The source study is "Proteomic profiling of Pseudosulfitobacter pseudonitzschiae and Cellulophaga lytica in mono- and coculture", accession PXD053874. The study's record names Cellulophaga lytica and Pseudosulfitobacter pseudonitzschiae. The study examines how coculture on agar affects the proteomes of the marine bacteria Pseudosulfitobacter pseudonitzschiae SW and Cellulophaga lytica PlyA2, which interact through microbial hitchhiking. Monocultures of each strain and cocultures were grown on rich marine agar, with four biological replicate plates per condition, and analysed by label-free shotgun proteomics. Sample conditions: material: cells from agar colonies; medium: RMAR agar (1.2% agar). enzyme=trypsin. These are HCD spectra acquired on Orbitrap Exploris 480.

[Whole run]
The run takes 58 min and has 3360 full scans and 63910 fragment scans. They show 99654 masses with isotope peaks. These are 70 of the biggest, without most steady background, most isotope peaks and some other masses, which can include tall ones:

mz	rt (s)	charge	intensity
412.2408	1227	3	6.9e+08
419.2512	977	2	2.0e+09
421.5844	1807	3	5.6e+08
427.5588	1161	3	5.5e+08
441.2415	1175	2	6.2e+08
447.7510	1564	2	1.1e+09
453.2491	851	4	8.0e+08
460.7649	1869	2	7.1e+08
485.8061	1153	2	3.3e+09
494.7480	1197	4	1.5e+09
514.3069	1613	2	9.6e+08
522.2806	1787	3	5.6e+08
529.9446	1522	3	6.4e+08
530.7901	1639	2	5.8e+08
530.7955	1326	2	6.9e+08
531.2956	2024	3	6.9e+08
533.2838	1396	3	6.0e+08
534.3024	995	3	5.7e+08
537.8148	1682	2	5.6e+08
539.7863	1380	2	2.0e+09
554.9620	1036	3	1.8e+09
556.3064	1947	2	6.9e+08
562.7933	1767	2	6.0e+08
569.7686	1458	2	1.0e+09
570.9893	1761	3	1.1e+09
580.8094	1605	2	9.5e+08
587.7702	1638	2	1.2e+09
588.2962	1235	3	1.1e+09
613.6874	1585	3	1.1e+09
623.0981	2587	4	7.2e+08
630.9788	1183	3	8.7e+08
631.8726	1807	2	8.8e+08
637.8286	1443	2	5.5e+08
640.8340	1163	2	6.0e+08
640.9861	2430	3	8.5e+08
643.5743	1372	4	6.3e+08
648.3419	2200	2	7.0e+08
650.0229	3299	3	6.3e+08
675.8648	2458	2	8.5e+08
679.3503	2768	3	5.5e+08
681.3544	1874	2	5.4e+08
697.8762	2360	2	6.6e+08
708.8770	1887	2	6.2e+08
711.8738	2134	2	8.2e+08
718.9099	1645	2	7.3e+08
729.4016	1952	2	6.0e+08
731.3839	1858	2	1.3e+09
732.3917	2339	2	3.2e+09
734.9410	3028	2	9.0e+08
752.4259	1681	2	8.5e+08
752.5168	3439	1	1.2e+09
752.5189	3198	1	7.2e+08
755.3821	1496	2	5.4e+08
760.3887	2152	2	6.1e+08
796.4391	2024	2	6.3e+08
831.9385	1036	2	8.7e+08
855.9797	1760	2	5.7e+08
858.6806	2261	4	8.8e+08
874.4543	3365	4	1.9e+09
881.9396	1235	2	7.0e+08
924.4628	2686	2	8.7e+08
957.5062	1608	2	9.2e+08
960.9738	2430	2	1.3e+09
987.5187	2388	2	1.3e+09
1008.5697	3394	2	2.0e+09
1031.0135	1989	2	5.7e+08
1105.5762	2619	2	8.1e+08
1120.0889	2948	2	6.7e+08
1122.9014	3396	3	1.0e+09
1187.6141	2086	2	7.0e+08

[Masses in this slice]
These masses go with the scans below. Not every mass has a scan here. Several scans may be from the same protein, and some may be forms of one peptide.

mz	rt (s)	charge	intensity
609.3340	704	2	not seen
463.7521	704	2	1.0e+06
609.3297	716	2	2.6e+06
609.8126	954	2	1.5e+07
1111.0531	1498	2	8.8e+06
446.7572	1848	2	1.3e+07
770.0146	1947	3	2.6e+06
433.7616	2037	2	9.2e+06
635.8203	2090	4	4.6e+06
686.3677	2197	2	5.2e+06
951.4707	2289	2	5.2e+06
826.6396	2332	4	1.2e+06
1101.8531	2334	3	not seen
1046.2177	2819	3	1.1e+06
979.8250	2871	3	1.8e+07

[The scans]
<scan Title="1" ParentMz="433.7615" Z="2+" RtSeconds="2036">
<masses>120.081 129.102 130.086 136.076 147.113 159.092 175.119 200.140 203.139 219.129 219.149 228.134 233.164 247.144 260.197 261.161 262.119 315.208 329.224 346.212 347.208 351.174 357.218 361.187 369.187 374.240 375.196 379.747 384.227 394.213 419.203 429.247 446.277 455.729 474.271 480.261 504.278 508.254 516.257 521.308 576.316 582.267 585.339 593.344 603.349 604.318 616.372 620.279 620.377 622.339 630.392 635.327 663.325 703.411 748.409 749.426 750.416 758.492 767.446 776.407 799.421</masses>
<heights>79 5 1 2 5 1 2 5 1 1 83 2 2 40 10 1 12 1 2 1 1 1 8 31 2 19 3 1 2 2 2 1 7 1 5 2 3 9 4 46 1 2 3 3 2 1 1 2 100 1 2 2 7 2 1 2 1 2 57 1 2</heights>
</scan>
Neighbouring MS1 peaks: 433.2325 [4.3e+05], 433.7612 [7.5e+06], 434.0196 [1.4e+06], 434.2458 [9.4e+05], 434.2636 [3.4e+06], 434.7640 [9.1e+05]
Peak assignments:
- y1, 147.11
- y2, 260.20
- y3, 374.24
- y4, 521.31
- y4++, 261.16
- y5, 620.38
- y6, 767.45
- y6++, 384.23
- b2, 247.14
- b3, 346.21
- y1-H2O, 129.10
- y1-NH3, 130.09
- y3-NH3, 357.22
- y4-NH3, 504.28
- y5-NH3, 603.35
- y6-NH3, 750.42
- a2, 219.15
- internal NI-CO, 200.14
- internal NI, 228.13
- internal FN, 262.12
- internal VFN, 361.19
- internal FVF, 394.21
- internal VFNI, 474.27
- internal FVFN, 508.25
- Imm-F, 120.08
First choice: VFVFNIK
Certainty: 99%

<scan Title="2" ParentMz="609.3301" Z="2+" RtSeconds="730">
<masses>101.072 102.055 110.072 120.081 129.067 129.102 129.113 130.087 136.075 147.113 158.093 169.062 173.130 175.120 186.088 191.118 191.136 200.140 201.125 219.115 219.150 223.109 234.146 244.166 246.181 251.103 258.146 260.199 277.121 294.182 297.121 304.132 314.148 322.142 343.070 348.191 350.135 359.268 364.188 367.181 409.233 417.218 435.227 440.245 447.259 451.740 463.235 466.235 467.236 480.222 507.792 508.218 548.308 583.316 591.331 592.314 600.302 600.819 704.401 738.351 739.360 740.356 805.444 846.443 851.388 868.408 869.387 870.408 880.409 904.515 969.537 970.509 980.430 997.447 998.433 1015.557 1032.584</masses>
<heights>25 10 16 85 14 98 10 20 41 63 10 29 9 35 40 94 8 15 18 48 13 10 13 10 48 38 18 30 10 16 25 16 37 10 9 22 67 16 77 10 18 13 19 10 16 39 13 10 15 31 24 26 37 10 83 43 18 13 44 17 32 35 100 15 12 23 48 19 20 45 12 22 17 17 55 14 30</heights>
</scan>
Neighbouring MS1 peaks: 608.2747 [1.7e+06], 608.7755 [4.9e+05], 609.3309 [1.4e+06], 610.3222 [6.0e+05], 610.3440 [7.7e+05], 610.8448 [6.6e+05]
Peak assignments:
- y1, 147.11
- y3, 348.19
- y4, 447.26
- y5, 548.31
- y7, 704.40
- y8, 805.44
- y9, 904.52
- y10, 1032.58
- b2, 186.09
- b3, 314.15
- y1-H2O, 129.10
- y1-NH3, 130.09
- y10-NH3, 1015.56
- y10-H2O++, 507.79
- b2-NH3, 169.06
- b3-NH3, 297.12
- a2, 158.09
- precursor-NH3++, 600.82
- internal VTG, 258.15
- Imm-Q, 101.07
First choice: GQQVTGVTVSNK
Certainty: 99%

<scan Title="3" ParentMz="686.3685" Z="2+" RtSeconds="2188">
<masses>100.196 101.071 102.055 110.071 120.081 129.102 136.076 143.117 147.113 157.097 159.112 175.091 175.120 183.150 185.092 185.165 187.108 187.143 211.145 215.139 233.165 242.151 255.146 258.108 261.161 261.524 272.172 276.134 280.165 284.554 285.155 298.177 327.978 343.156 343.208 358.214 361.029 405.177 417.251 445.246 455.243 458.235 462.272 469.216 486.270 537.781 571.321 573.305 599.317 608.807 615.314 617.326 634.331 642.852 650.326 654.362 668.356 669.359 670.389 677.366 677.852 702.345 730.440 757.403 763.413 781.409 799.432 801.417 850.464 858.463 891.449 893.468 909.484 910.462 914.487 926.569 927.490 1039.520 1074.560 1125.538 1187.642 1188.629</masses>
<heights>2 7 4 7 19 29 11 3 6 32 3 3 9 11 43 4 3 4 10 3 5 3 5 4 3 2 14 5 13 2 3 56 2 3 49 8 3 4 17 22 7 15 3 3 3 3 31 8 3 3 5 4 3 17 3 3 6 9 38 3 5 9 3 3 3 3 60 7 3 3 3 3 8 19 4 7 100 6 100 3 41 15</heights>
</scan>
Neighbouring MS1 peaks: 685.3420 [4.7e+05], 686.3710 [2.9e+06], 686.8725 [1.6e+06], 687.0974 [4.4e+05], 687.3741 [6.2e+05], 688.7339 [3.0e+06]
Peak assignments:
- y1, 175.12
- y2, 272.17
- y3, 343.21
- y4, 458.24
- y5, 571.32
- y6, 670.39
- y7, 799.43
- y8, 927.49
- y9, 1074.56
- y9++, 537.78
- y10, 1187.64
- y11++, 642.85
- b2, 185.09
- b3, 298.18
- b4, 445.25
- b5, 573.31
- b6, 702.35
- b7, 801.42
- y2-NH3, 255.15
- y8-H2O, 909.48
- y8-NH3, 910.46
- y8-H2O++, 455.24
- b3-H2O, 280.17
- a2, 157.10
- a4, 417.25
- precursor-H2O++, 677.37
- precursor-NH3++, 677.85
- internal PL-CO, 183.15
- internal PL, 211.15
- internal LF-CO, 233.17
- internal QE, 258.11
- internal LF, 261.16
- internal FQ, 276.13
- internal PLF, 358.21
- internal FQE, 405.18
- internal PLFQ, 486.27
- internal PLFQE, 615.31
- Imm-Q, 101.07
- Imm-E, 102.06
- Imm-F, 120.08
First choice: SPLFQEVLDAPR
Certainty: 99%

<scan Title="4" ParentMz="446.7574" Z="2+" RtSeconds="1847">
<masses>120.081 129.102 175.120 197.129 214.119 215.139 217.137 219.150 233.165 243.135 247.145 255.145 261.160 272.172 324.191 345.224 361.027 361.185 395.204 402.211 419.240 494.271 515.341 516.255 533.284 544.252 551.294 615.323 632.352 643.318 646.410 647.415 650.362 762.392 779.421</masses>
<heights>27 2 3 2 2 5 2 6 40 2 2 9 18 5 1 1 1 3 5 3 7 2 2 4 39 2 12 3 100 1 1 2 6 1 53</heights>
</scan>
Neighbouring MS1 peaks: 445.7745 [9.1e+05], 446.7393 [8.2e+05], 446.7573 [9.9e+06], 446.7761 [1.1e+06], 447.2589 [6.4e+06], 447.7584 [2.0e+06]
Peak assignments:
- y1, 175.12
- y2, 272.17
- y3, 419.24
- y4, 533.28
- y5, 632.35
- y6, 779.42
- b2, 261.16
- y2-NH3, 255.15
- y3-NH3, 402.21
- y4-NH3, 516.26
- y5-NH3, 615.32
- y6-NH3, 762.39
- a2, 233.17
- internal VN, 214.12
- internal FV-CO, 219.15
- internal FV, 247.15
- internal FVN, 361.19
- Imm-F, 120.08
First choice: IFVNFPR
Certainty: 99%

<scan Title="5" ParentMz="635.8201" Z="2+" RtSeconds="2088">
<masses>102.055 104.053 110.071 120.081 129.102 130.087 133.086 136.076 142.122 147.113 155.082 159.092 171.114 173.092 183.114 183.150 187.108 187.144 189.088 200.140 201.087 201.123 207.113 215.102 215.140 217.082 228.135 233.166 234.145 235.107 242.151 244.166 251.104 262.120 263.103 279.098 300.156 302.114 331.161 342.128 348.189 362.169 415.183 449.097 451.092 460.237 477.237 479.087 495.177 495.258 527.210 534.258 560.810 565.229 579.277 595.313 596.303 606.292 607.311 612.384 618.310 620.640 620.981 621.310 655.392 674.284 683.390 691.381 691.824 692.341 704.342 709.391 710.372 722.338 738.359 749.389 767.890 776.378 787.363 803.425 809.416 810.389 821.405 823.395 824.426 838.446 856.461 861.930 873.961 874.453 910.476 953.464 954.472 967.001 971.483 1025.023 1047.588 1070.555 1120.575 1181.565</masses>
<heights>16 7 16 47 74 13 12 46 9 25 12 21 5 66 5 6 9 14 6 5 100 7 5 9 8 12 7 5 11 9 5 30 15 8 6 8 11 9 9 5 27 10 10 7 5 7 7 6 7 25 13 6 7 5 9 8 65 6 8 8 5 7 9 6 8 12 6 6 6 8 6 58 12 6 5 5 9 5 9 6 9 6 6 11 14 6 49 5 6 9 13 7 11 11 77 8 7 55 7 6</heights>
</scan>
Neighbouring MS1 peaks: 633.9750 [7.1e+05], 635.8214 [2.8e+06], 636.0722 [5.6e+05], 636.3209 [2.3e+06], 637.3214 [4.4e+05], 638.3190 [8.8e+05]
Peak assignments:
- y1, 147.11
- y2, 234.15
- y3, 348.19
- y4, 495.26
- y5, 596.30
- y6, 709.39
- y7, 856.46
- y8, 971.48
- y9, 1070.56
- b2, 201.09
- b3, 300.16
- b4, 415.18
- b7, 776.38
- y1-H2O, 129.10
- y1-NH3, 130.09
- y3-NH3, 331.16
- y5-NH3, 579.28
- y6-H2O, 691.38
- y7-H2O, 838.45
- a2, 173.09
- internal VD-CO, 187.11
- internal LT-CO, 187.14
- internal VD, 215.10
- internal LT, 215.14
- internal DF-CO, 235.11
- internal FN, 262.12
- internal DF, 263.10
- internal VDF, 362.17
- internal DFLT, 477.24
- Imm-E, 102.06
- Imm-F, 120.08
First choice: AEVDFLTFNSK
Certainty: 99%

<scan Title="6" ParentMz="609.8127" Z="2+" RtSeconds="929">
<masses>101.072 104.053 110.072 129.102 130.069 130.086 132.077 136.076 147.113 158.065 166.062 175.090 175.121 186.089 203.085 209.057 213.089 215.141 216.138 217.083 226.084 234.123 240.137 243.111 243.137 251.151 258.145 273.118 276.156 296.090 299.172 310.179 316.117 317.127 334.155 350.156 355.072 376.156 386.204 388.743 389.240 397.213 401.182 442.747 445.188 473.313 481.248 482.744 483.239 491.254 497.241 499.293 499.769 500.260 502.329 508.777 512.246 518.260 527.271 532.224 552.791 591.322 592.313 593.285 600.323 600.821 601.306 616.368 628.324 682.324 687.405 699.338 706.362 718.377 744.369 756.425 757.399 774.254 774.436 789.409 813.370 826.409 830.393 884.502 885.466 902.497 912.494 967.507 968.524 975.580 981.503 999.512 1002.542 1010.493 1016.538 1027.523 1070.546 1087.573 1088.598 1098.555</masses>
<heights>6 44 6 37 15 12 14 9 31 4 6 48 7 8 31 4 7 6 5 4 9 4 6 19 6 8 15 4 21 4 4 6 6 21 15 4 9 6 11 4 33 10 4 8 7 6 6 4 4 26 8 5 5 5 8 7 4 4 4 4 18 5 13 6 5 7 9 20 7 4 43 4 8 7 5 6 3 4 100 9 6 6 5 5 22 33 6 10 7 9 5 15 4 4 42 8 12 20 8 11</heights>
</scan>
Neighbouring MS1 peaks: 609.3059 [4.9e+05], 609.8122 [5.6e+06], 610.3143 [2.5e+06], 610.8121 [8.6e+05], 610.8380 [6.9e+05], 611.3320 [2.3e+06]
Peak assignments: -
First choice: none found

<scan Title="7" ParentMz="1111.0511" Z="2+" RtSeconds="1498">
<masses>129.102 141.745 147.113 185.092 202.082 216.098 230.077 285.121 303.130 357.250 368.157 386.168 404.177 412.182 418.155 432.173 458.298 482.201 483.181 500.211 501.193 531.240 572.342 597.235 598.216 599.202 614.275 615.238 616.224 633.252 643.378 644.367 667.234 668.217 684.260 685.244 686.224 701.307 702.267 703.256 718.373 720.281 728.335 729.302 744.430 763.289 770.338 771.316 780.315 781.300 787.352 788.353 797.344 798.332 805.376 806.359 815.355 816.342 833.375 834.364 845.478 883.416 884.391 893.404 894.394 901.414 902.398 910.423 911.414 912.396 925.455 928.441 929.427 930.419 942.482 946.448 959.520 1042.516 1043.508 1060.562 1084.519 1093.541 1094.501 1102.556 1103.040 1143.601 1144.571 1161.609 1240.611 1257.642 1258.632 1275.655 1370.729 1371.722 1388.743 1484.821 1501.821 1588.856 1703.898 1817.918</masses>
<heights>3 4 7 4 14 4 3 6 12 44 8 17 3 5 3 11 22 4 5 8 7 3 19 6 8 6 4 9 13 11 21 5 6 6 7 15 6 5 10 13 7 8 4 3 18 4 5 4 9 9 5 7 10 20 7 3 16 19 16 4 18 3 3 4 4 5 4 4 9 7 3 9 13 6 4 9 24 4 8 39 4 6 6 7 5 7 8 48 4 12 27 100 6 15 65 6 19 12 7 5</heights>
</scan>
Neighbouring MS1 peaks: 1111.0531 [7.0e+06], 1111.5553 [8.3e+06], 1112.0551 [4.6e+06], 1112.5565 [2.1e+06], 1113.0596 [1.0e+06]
Peak assignments:
- y1, 147.11
- y3, 357.25
- y4, 458.30
- y5, 572.34
- y6, 643.38
- y7, 744.43
- y8, 845.48
- y9, 959.52
- y10, 1060.56
- y11, 1161.61
- y12, 1275.66
- y13, 1388.74
- y14, 1501.82
- y15, 1588.86
- y16, 1703.90
- y17, 1817.92
- b2, 202.08
- b3, 303.13
- b4, 404.18
- b6, 633.25
- b7, 720.28
- b9, 946.45
- y1-H2O, 129.10
- y9-NH3, 942.48
- y11-H2O, 1143.60
- y12-H2O, 1257.64
- y12-NH3, 1258.63
- y13-H2O, 1370.73
- y13-NH3, 1371.72
- b3-H2O, 285.12
- b4-H2O, 386.17
- b5-H2O, 500.21
- b5-NH3, 501.19
- b6-H2O, 615.24
- b6-NH3, 616.22
- b7-H2O, 702.27
- b7-NH3, 703.26
- b8-H2O, 815.36
- b8-NH3, 816.34
- b9-H2O, 928.44
- b9-NH3, 929.43
- internal NT, 216.10
- internal ND, 230.08
- internal TNDS, 418.16
- internal TTND, 432.17
First choice: SNTTNDSLLNTTNTTANTPIK
Certainty: 99%

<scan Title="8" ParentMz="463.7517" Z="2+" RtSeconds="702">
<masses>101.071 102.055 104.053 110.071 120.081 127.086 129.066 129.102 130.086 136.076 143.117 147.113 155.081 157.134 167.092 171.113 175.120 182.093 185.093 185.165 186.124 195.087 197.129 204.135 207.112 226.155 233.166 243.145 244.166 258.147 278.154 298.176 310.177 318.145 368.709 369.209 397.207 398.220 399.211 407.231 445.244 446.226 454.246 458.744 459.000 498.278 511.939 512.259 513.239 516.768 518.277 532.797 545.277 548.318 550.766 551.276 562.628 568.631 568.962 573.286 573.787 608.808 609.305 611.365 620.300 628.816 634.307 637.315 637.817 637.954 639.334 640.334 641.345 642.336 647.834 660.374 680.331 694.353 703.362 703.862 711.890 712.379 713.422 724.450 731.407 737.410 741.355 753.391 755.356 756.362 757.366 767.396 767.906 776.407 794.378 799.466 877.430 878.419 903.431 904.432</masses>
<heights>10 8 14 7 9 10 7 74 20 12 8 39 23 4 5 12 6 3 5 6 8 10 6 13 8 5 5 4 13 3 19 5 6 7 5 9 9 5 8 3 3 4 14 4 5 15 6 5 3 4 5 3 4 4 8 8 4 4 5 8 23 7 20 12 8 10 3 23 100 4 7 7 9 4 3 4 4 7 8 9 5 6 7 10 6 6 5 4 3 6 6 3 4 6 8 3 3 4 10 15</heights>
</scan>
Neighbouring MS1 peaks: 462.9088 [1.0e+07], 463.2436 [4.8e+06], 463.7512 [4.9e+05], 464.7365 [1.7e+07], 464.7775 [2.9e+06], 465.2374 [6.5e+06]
Peak assignments:
- y1, 147.11
- y4, 445.24
- b2, 171.11
- y1-H2O, 129.10
- y1-NH3, 130.09
- y2-H2O, 243.15
- b6-H2O, 551.28
- a2, 143.12
- a3, 258.15
First choice: IGDPVSPNK
Certainty: 30%
Lower-ranked matches: other (70%)

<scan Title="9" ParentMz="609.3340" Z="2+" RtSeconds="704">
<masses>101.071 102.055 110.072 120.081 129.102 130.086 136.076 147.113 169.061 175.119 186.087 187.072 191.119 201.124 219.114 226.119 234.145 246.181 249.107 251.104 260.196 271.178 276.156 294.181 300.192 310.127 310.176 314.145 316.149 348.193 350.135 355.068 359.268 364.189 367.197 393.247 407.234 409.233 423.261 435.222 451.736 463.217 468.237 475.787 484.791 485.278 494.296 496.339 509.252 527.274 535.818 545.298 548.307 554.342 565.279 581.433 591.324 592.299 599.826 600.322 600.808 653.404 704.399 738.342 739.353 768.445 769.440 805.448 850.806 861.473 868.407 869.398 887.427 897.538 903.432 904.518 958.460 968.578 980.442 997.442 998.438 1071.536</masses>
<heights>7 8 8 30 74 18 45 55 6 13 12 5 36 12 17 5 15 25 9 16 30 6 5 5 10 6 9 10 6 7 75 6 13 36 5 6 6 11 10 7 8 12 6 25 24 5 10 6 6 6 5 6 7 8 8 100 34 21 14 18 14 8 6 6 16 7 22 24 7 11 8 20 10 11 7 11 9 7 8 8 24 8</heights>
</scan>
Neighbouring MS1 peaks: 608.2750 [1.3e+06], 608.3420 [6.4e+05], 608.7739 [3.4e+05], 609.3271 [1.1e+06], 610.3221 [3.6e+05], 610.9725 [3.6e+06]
The same precursor as scan 2 and at about the same time. Shared peaks include that scan's b2, b3, y1, y3, y5, y7, y8 and y9.
Peak assignments:
- y1, 147.11
- y3, 348.19
- y5, 548.31
- y7, 704.40
- y8, 805.45
- y9, 904.52
- b2, 186.09
- b3, 314.15
- b11, 1071.54
- y1-H2O, 129.10
- y1-NH3, 130.09
- b2-NH3, 169.06
- precursor-H2O++, 600.32
- precursor-NH3++, 600.81
- Imm-Q, 101.07
First choice: GQQVTGVTVSNK
Certainty: 90%

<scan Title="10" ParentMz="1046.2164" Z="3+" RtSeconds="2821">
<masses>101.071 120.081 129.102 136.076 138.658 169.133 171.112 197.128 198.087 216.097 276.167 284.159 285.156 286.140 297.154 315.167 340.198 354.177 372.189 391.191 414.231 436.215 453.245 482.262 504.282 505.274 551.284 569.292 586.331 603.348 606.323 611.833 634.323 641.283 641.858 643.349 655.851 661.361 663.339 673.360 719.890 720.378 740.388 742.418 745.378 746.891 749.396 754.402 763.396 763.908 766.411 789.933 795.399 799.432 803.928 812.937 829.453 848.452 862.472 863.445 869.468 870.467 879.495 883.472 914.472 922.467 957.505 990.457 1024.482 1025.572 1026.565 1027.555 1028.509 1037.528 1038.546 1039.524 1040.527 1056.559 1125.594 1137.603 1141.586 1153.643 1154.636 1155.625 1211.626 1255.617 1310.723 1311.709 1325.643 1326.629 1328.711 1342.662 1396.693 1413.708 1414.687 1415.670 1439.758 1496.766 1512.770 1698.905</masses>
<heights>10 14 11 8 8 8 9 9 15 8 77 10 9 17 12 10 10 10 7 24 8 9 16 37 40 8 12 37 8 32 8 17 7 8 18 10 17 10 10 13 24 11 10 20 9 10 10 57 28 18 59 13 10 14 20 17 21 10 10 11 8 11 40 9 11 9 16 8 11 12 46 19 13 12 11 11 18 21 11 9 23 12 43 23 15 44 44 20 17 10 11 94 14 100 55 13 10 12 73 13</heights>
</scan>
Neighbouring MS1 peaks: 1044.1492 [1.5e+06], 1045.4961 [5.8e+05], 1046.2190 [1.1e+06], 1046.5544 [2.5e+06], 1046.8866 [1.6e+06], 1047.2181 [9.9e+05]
Peak assignments:
- y2, 276.17
- y3, 391.19
- y4, 504.28
- y5, 603.35
- y6, 766.41
- y7, 879.50
- y8, 1026.57
- y9, 1141.59
- y10, 1255.62
- y11, 1342.66
- y12, 1413.71
- y13, 1512.77
- b2, 171.11
- b3, 286.14
- b5, 482.26
- b6, 569.29
- b11, 1154.64
- b12, 1211.63
- b12++, 606.32
- b13, 1310.72
- b13++, 655.85
- b14++, 719.89
- b15++, 763.40
- b16++, 812.94
- b17++, 862.47
- y5-NH3, 586.33
- y6-NH3, 749.40
- y8-NH3++, 505.27
- y11-NH3, 1325.64
- y12-NH3, 1396.69
- b6-H2O, 551.28
- b10-H2O, 1037.53
- b11-NH3, 1137.60
- b15-H2O++, 754.40
- b16-H2O++, 803.93
- precursor-NH3+++, 1040.53
- internal PV-CO, 169.13
- internal PV, 197.13
- internal QS-H2O, 198.09
- internal QS, 216.10
- internal PVS, 284.16
- internal GVQ, 285.16
- internal VQS-H2O, 297.15
- internal VQS, 315.17
- internal PNK, 340.20
- internal GVQS, 372.19
- internal VQSV, 414.23
- Imm-Q, 101.07
- Imm-F, 120.08
- Imm-Y, 136.08
First choice: IGDPVSPNKFVGVQSVVASNDFLYVLDTR
Certainty: 99%

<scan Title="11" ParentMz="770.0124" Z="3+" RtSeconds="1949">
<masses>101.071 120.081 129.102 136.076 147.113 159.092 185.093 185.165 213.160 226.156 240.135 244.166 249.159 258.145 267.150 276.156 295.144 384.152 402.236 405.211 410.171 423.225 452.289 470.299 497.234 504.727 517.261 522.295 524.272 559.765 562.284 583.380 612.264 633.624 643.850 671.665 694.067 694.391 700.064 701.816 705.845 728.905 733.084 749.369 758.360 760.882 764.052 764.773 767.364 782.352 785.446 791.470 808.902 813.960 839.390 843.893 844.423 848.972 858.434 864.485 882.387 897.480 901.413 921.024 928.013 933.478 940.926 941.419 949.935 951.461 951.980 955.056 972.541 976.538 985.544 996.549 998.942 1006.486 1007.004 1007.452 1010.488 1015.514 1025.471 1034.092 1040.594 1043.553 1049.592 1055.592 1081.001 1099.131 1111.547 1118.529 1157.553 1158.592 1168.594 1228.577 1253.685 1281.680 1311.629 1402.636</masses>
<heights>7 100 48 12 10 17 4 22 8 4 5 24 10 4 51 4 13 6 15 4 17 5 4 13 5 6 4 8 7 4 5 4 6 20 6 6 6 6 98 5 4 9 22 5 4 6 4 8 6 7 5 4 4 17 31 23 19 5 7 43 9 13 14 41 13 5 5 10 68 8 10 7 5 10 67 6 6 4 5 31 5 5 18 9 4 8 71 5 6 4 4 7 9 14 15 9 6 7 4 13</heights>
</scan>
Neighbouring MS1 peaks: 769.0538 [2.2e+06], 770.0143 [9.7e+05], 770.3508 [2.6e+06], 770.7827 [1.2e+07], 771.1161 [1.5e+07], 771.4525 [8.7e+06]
Peak assignments:
- y1, 147.11
- y2, 276.16
- y3, 423.23
- y4, 524.27
- y6, 767.36
- y7, 882.39
- y8, 1010.49
- y9, 1157.55
- y10, 1228.58
- y11, 1402.64
- y11++, 701.82
- y12++, 758.36
- y14++, 843.89
- y15++, 901.41
- y16++, 949.94
- y16+++, 633.62
- y17++, 1007.45
- y18++, 1081.00
- b2, 295.14
- b3, 410.17
- y1-H2O, 129.10
- y2-H2O, 258.15
- y3-H2O, 405.21
- y8-NH3++, 497.23
- y12-H2O++, 749.37
- y16-H2O++, 940.93
- y16-NH3++, 941.42
- y17-NH3++, 998.94
- a2, 267.15
- internal PDGN, 384.15
- Imm-F, 120.08
First choice: FFDPDGNLC[+71.0371]AFKDNETFEK
Certainty: 90%

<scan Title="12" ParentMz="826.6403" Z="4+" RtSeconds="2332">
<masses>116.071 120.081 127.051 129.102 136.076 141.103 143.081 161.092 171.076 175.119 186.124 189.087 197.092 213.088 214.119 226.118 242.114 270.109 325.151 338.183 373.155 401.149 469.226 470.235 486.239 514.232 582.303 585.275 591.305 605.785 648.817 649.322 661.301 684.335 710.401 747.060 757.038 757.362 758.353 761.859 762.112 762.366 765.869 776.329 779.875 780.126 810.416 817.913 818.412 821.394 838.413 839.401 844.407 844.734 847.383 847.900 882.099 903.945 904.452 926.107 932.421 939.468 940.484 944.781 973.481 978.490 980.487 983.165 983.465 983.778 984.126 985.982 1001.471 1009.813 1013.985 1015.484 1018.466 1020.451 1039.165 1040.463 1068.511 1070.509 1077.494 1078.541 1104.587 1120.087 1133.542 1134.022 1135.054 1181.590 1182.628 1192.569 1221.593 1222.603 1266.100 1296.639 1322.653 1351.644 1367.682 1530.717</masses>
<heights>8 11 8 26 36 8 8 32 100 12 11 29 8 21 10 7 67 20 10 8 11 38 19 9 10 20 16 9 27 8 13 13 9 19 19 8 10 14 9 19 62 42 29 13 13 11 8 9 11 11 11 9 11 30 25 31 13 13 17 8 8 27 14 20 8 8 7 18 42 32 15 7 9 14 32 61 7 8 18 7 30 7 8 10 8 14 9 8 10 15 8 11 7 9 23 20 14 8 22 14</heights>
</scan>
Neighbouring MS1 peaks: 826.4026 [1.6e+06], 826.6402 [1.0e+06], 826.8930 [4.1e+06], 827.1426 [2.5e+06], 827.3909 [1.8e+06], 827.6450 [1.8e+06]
Peak assignments:
- y1, 175.12
- y2, 338.18
- y3, 469.23
- y4, 582.30
- y5, 710.40
- y7, 939.47
- y7++, 470.24
- y8, 1068.51
- y9, 1181.59
- y9++, 591.31
- y10, 1296.64
- y10++, 648.82
- y11, 1367.68
- y11++, 684.34
- y12, 1530.72
- y12++, 765.87
- y13++, 847.38
- y14++, 903.95
- y16++, 1013.99
- y18++, 1135.05
- y18+++, 757.04
- y19++, 1192.57
- y20++, 1266.10
- y20+++, 844.41
- y21++, 1322.65
- y21+++, 882.10
- y23+++, 944.78
- y25+++, 1015.48
- y25++++, 761.86
- y26+++, 1039.17
- b2, 189.09
- y12-NH3++, 757.36
- b2-H2O, 171.08
- b3-H2O, 242.11
- a2, 161.09
- internal KG, 186.12
- internal PD, 213.09
- internal PDG, 270.11
- internal PDGM, 401.15
- internal PDGMI, 514.23
- internal PDGMIF, 661.30
- Imm-F, 120.08
- Imm-Y, 136.08
- y10++ iso1, 649.32
- y25++++ iso1, 762.11
- y25++++ iso2, 762.37
- y20+++ iso1, 844.73
- y14++ iso1, 904.45
First choice: TSAPDGMIFDNKGYLYYADLENDKIMYR
Certainty: 99%

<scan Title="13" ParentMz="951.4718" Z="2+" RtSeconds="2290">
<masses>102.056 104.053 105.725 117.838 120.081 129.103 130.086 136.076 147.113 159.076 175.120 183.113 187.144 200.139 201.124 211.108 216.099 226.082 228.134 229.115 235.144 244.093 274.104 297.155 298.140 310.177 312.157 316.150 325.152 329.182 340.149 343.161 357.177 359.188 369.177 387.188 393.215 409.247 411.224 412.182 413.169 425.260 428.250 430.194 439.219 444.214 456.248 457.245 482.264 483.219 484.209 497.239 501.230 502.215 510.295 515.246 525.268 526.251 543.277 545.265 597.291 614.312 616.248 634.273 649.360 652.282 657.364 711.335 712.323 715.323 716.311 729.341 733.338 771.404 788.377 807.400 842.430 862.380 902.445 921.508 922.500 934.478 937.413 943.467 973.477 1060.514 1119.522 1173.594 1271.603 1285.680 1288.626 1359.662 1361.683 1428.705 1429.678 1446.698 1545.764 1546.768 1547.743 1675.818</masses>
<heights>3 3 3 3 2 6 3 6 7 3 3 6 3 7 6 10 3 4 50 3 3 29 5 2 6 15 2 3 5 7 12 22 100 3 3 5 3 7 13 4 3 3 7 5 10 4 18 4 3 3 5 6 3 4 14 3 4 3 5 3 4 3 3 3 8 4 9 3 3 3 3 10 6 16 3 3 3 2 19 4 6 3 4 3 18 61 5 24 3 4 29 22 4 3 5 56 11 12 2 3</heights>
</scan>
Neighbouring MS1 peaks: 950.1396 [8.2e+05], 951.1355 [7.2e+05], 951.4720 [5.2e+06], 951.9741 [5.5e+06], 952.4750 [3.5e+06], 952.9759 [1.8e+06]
Peak assignments:
- y1, 147.11
- y2, 310.18
- y3, 409.25
- y4, 510.30
- y5, 657.36
- y6, 771.40
- y7, 902.45
- y8, 973.48
- y9, 1060.51
- y10, 1173.59
- y11, 1288.63
- y12, 1359.66
- y13, 1446.70
- y14, 1545.76
- b2, 228.13
- b3, 357.18
- b4, 456.25
- b5, 543.28
- b6, 614.31
- b7, 729.34
- b8, 842.43
- y1-H2O, 129.10
- y1-NH3, 130.09
- y11-NH3, 1271.60
- y13-NH3, 1429.68
- b2-NH3, 211.11
- b3-NH3, 340.15
- b4-NH3, 439.22
- b5-H2O, 525.27
- b5-NH3, 526.25
- b6-NH3, 597.29
- b7-H2O, 711.34
- a2, 200.14
- a3, 329.18
- a4, 428.25
- internal SA, 159.08
- internal IS-H2O, 183.11
- internal IS, 201.12
- internal NE-CO, 216.10
- internal NE-H2O, 226.08
- internal NE, 244.09
- internal SAD, 274.10
- internal EVS-H2O, 298.14
- internal EVS, 316.15
- internal NEV-H2O, 325.15
- internal NEV, 343.16
- internal EVSA, 387.19
- internal NEVS, 430.19
- Imm-E, 102.06
- Imm-M, 104.05
- Imm-F, 120.08
- Imm-Y, 136.08
- y14 iso1, 1546.77
First choice: INEVSADISAMNFTVYK
Certainty: 99%

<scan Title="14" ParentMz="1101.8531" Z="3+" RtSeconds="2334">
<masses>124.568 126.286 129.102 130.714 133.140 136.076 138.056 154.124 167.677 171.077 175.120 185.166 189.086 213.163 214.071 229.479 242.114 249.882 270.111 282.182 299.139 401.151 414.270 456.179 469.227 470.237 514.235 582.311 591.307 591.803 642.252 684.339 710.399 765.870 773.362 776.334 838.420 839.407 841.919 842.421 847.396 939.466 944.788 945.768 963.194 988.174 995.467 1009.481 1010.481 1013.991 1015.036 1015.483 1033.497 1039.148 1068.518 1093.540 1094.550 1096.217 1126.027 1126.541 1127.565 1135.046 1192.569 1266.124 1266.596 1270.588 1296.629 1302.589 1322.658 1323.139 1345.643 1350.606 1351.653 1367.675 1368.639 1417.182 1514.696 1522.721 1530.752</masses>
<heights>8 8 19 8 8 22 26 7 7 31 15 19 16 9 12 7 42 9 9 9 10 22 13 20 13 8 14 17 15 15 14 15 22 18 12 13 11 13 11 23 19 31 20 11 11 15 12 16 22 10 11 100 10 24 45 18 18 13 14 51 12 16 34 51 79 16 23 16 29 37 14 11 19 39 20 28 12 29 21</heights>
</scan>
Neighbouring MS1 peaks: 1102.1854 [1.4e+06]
The same neutral mass as scan 12, in a different charge state and at about the same time. Shared peaks include that scan's y12++, y13++, y16++, y18++, y19++, y20++, y21++ and y25+++.
Peak assignments:
- y1, 175.12
- y3, 469.23
- y4, 582.31
- y5, 710.40
- y7, 939.47
- y7++, 470.24
- y8, 1068.52
- y9++, 591.31
- y10, 1296.63
- y11, 1367.68
- y11++, 684.34
- y12, 1530.75
- y12++, 765.87
- y13++, 847.40
- y16++, 1013.99
- y18++, 1135.05
- y19++, 1192.57
- y20++, 1266.12
- y21++, 1322.66
- y25++, 1522.72
- y25+++, 1015.48
- b2, 189.09
- b8, 773.36
- y18-NH3++, 1126.54
- b2-H2O, 171.08
- b3-H2O, 242.11
- b7-H2O, 642.25
- b18-H2O++, 995.47
- internal PDG, 270.11
- internal PDGM, 401.15
- internal PDGMI, 514.24
- Imm-Y, 136.08
- y9++ iso1, 591.80
First choice: TSAPDGMIFDNKGYLYYADLENDKIMYR
Certainty: 99%

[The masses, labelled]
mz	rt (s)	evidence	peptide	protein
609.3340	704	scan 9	GQQVTGVTVSNK	Major royal jelly protein (F0RI85)
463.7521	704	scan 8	IGDPVSPNK (only a guess)	Major royal jelly protein (F0RI85), if the peptide is right
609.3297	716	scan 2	GQQVTGVTVSNK	Major royal jelly protein (F0RI85)
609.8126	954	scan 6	unlabelled	-
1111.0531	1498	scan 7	SNTTNDSLLNTTNTTANTPIK	Major royal jelly protein (F0RI85)
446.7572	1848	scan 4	IFVNFPR	Major royal jelly protein (F0RI85)
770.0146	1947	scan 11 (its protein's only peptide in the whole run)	FFDPDGNLC[+71.0371]AFKDNETFEK	Glyoxalase family protein (F0RC62) (rests on one peptide)
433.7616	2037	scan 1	VFVFNIK	Major royal jelly protein (F0RI85)
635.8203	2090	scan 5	AEVDFLTFNSK	Major royal jelly protein (F0RI85)
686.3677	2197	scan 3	SPLFQEVLDAPR	Major royal jelly protein (F0RI85)
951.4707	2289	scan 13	INEVSADISAMNFTVYK	Major royal jelly protein (F0RI85)
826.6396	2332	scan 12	TSAPDGMIFDNKGYLYYADLENDKIMYR	Major royal jelly protein (F0RI85)
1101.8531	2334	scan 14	TSAPDGMIFDNKGYLYYADLENDKIMYR	Major royal jelly protein (F0RI85)
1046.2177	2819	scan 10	IGDPVSPNKFVGVQSVVASNDFLYVLDTR	Major royal jelly protein (F0RI85)
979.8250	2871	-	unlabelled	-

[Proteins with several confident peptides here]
- Scans 1, 2, 3, 4, 5, 7, 9, 10, 12, 13 and 14: 9 peptides of Major royal jelly protein (Celly_0376, F0RI85). These scans cover residues 22-42, 48-59, 62-68, 98-145, 210-220, 276-303 and 338-354 of its 359 residues. Scan 8 may belong here too.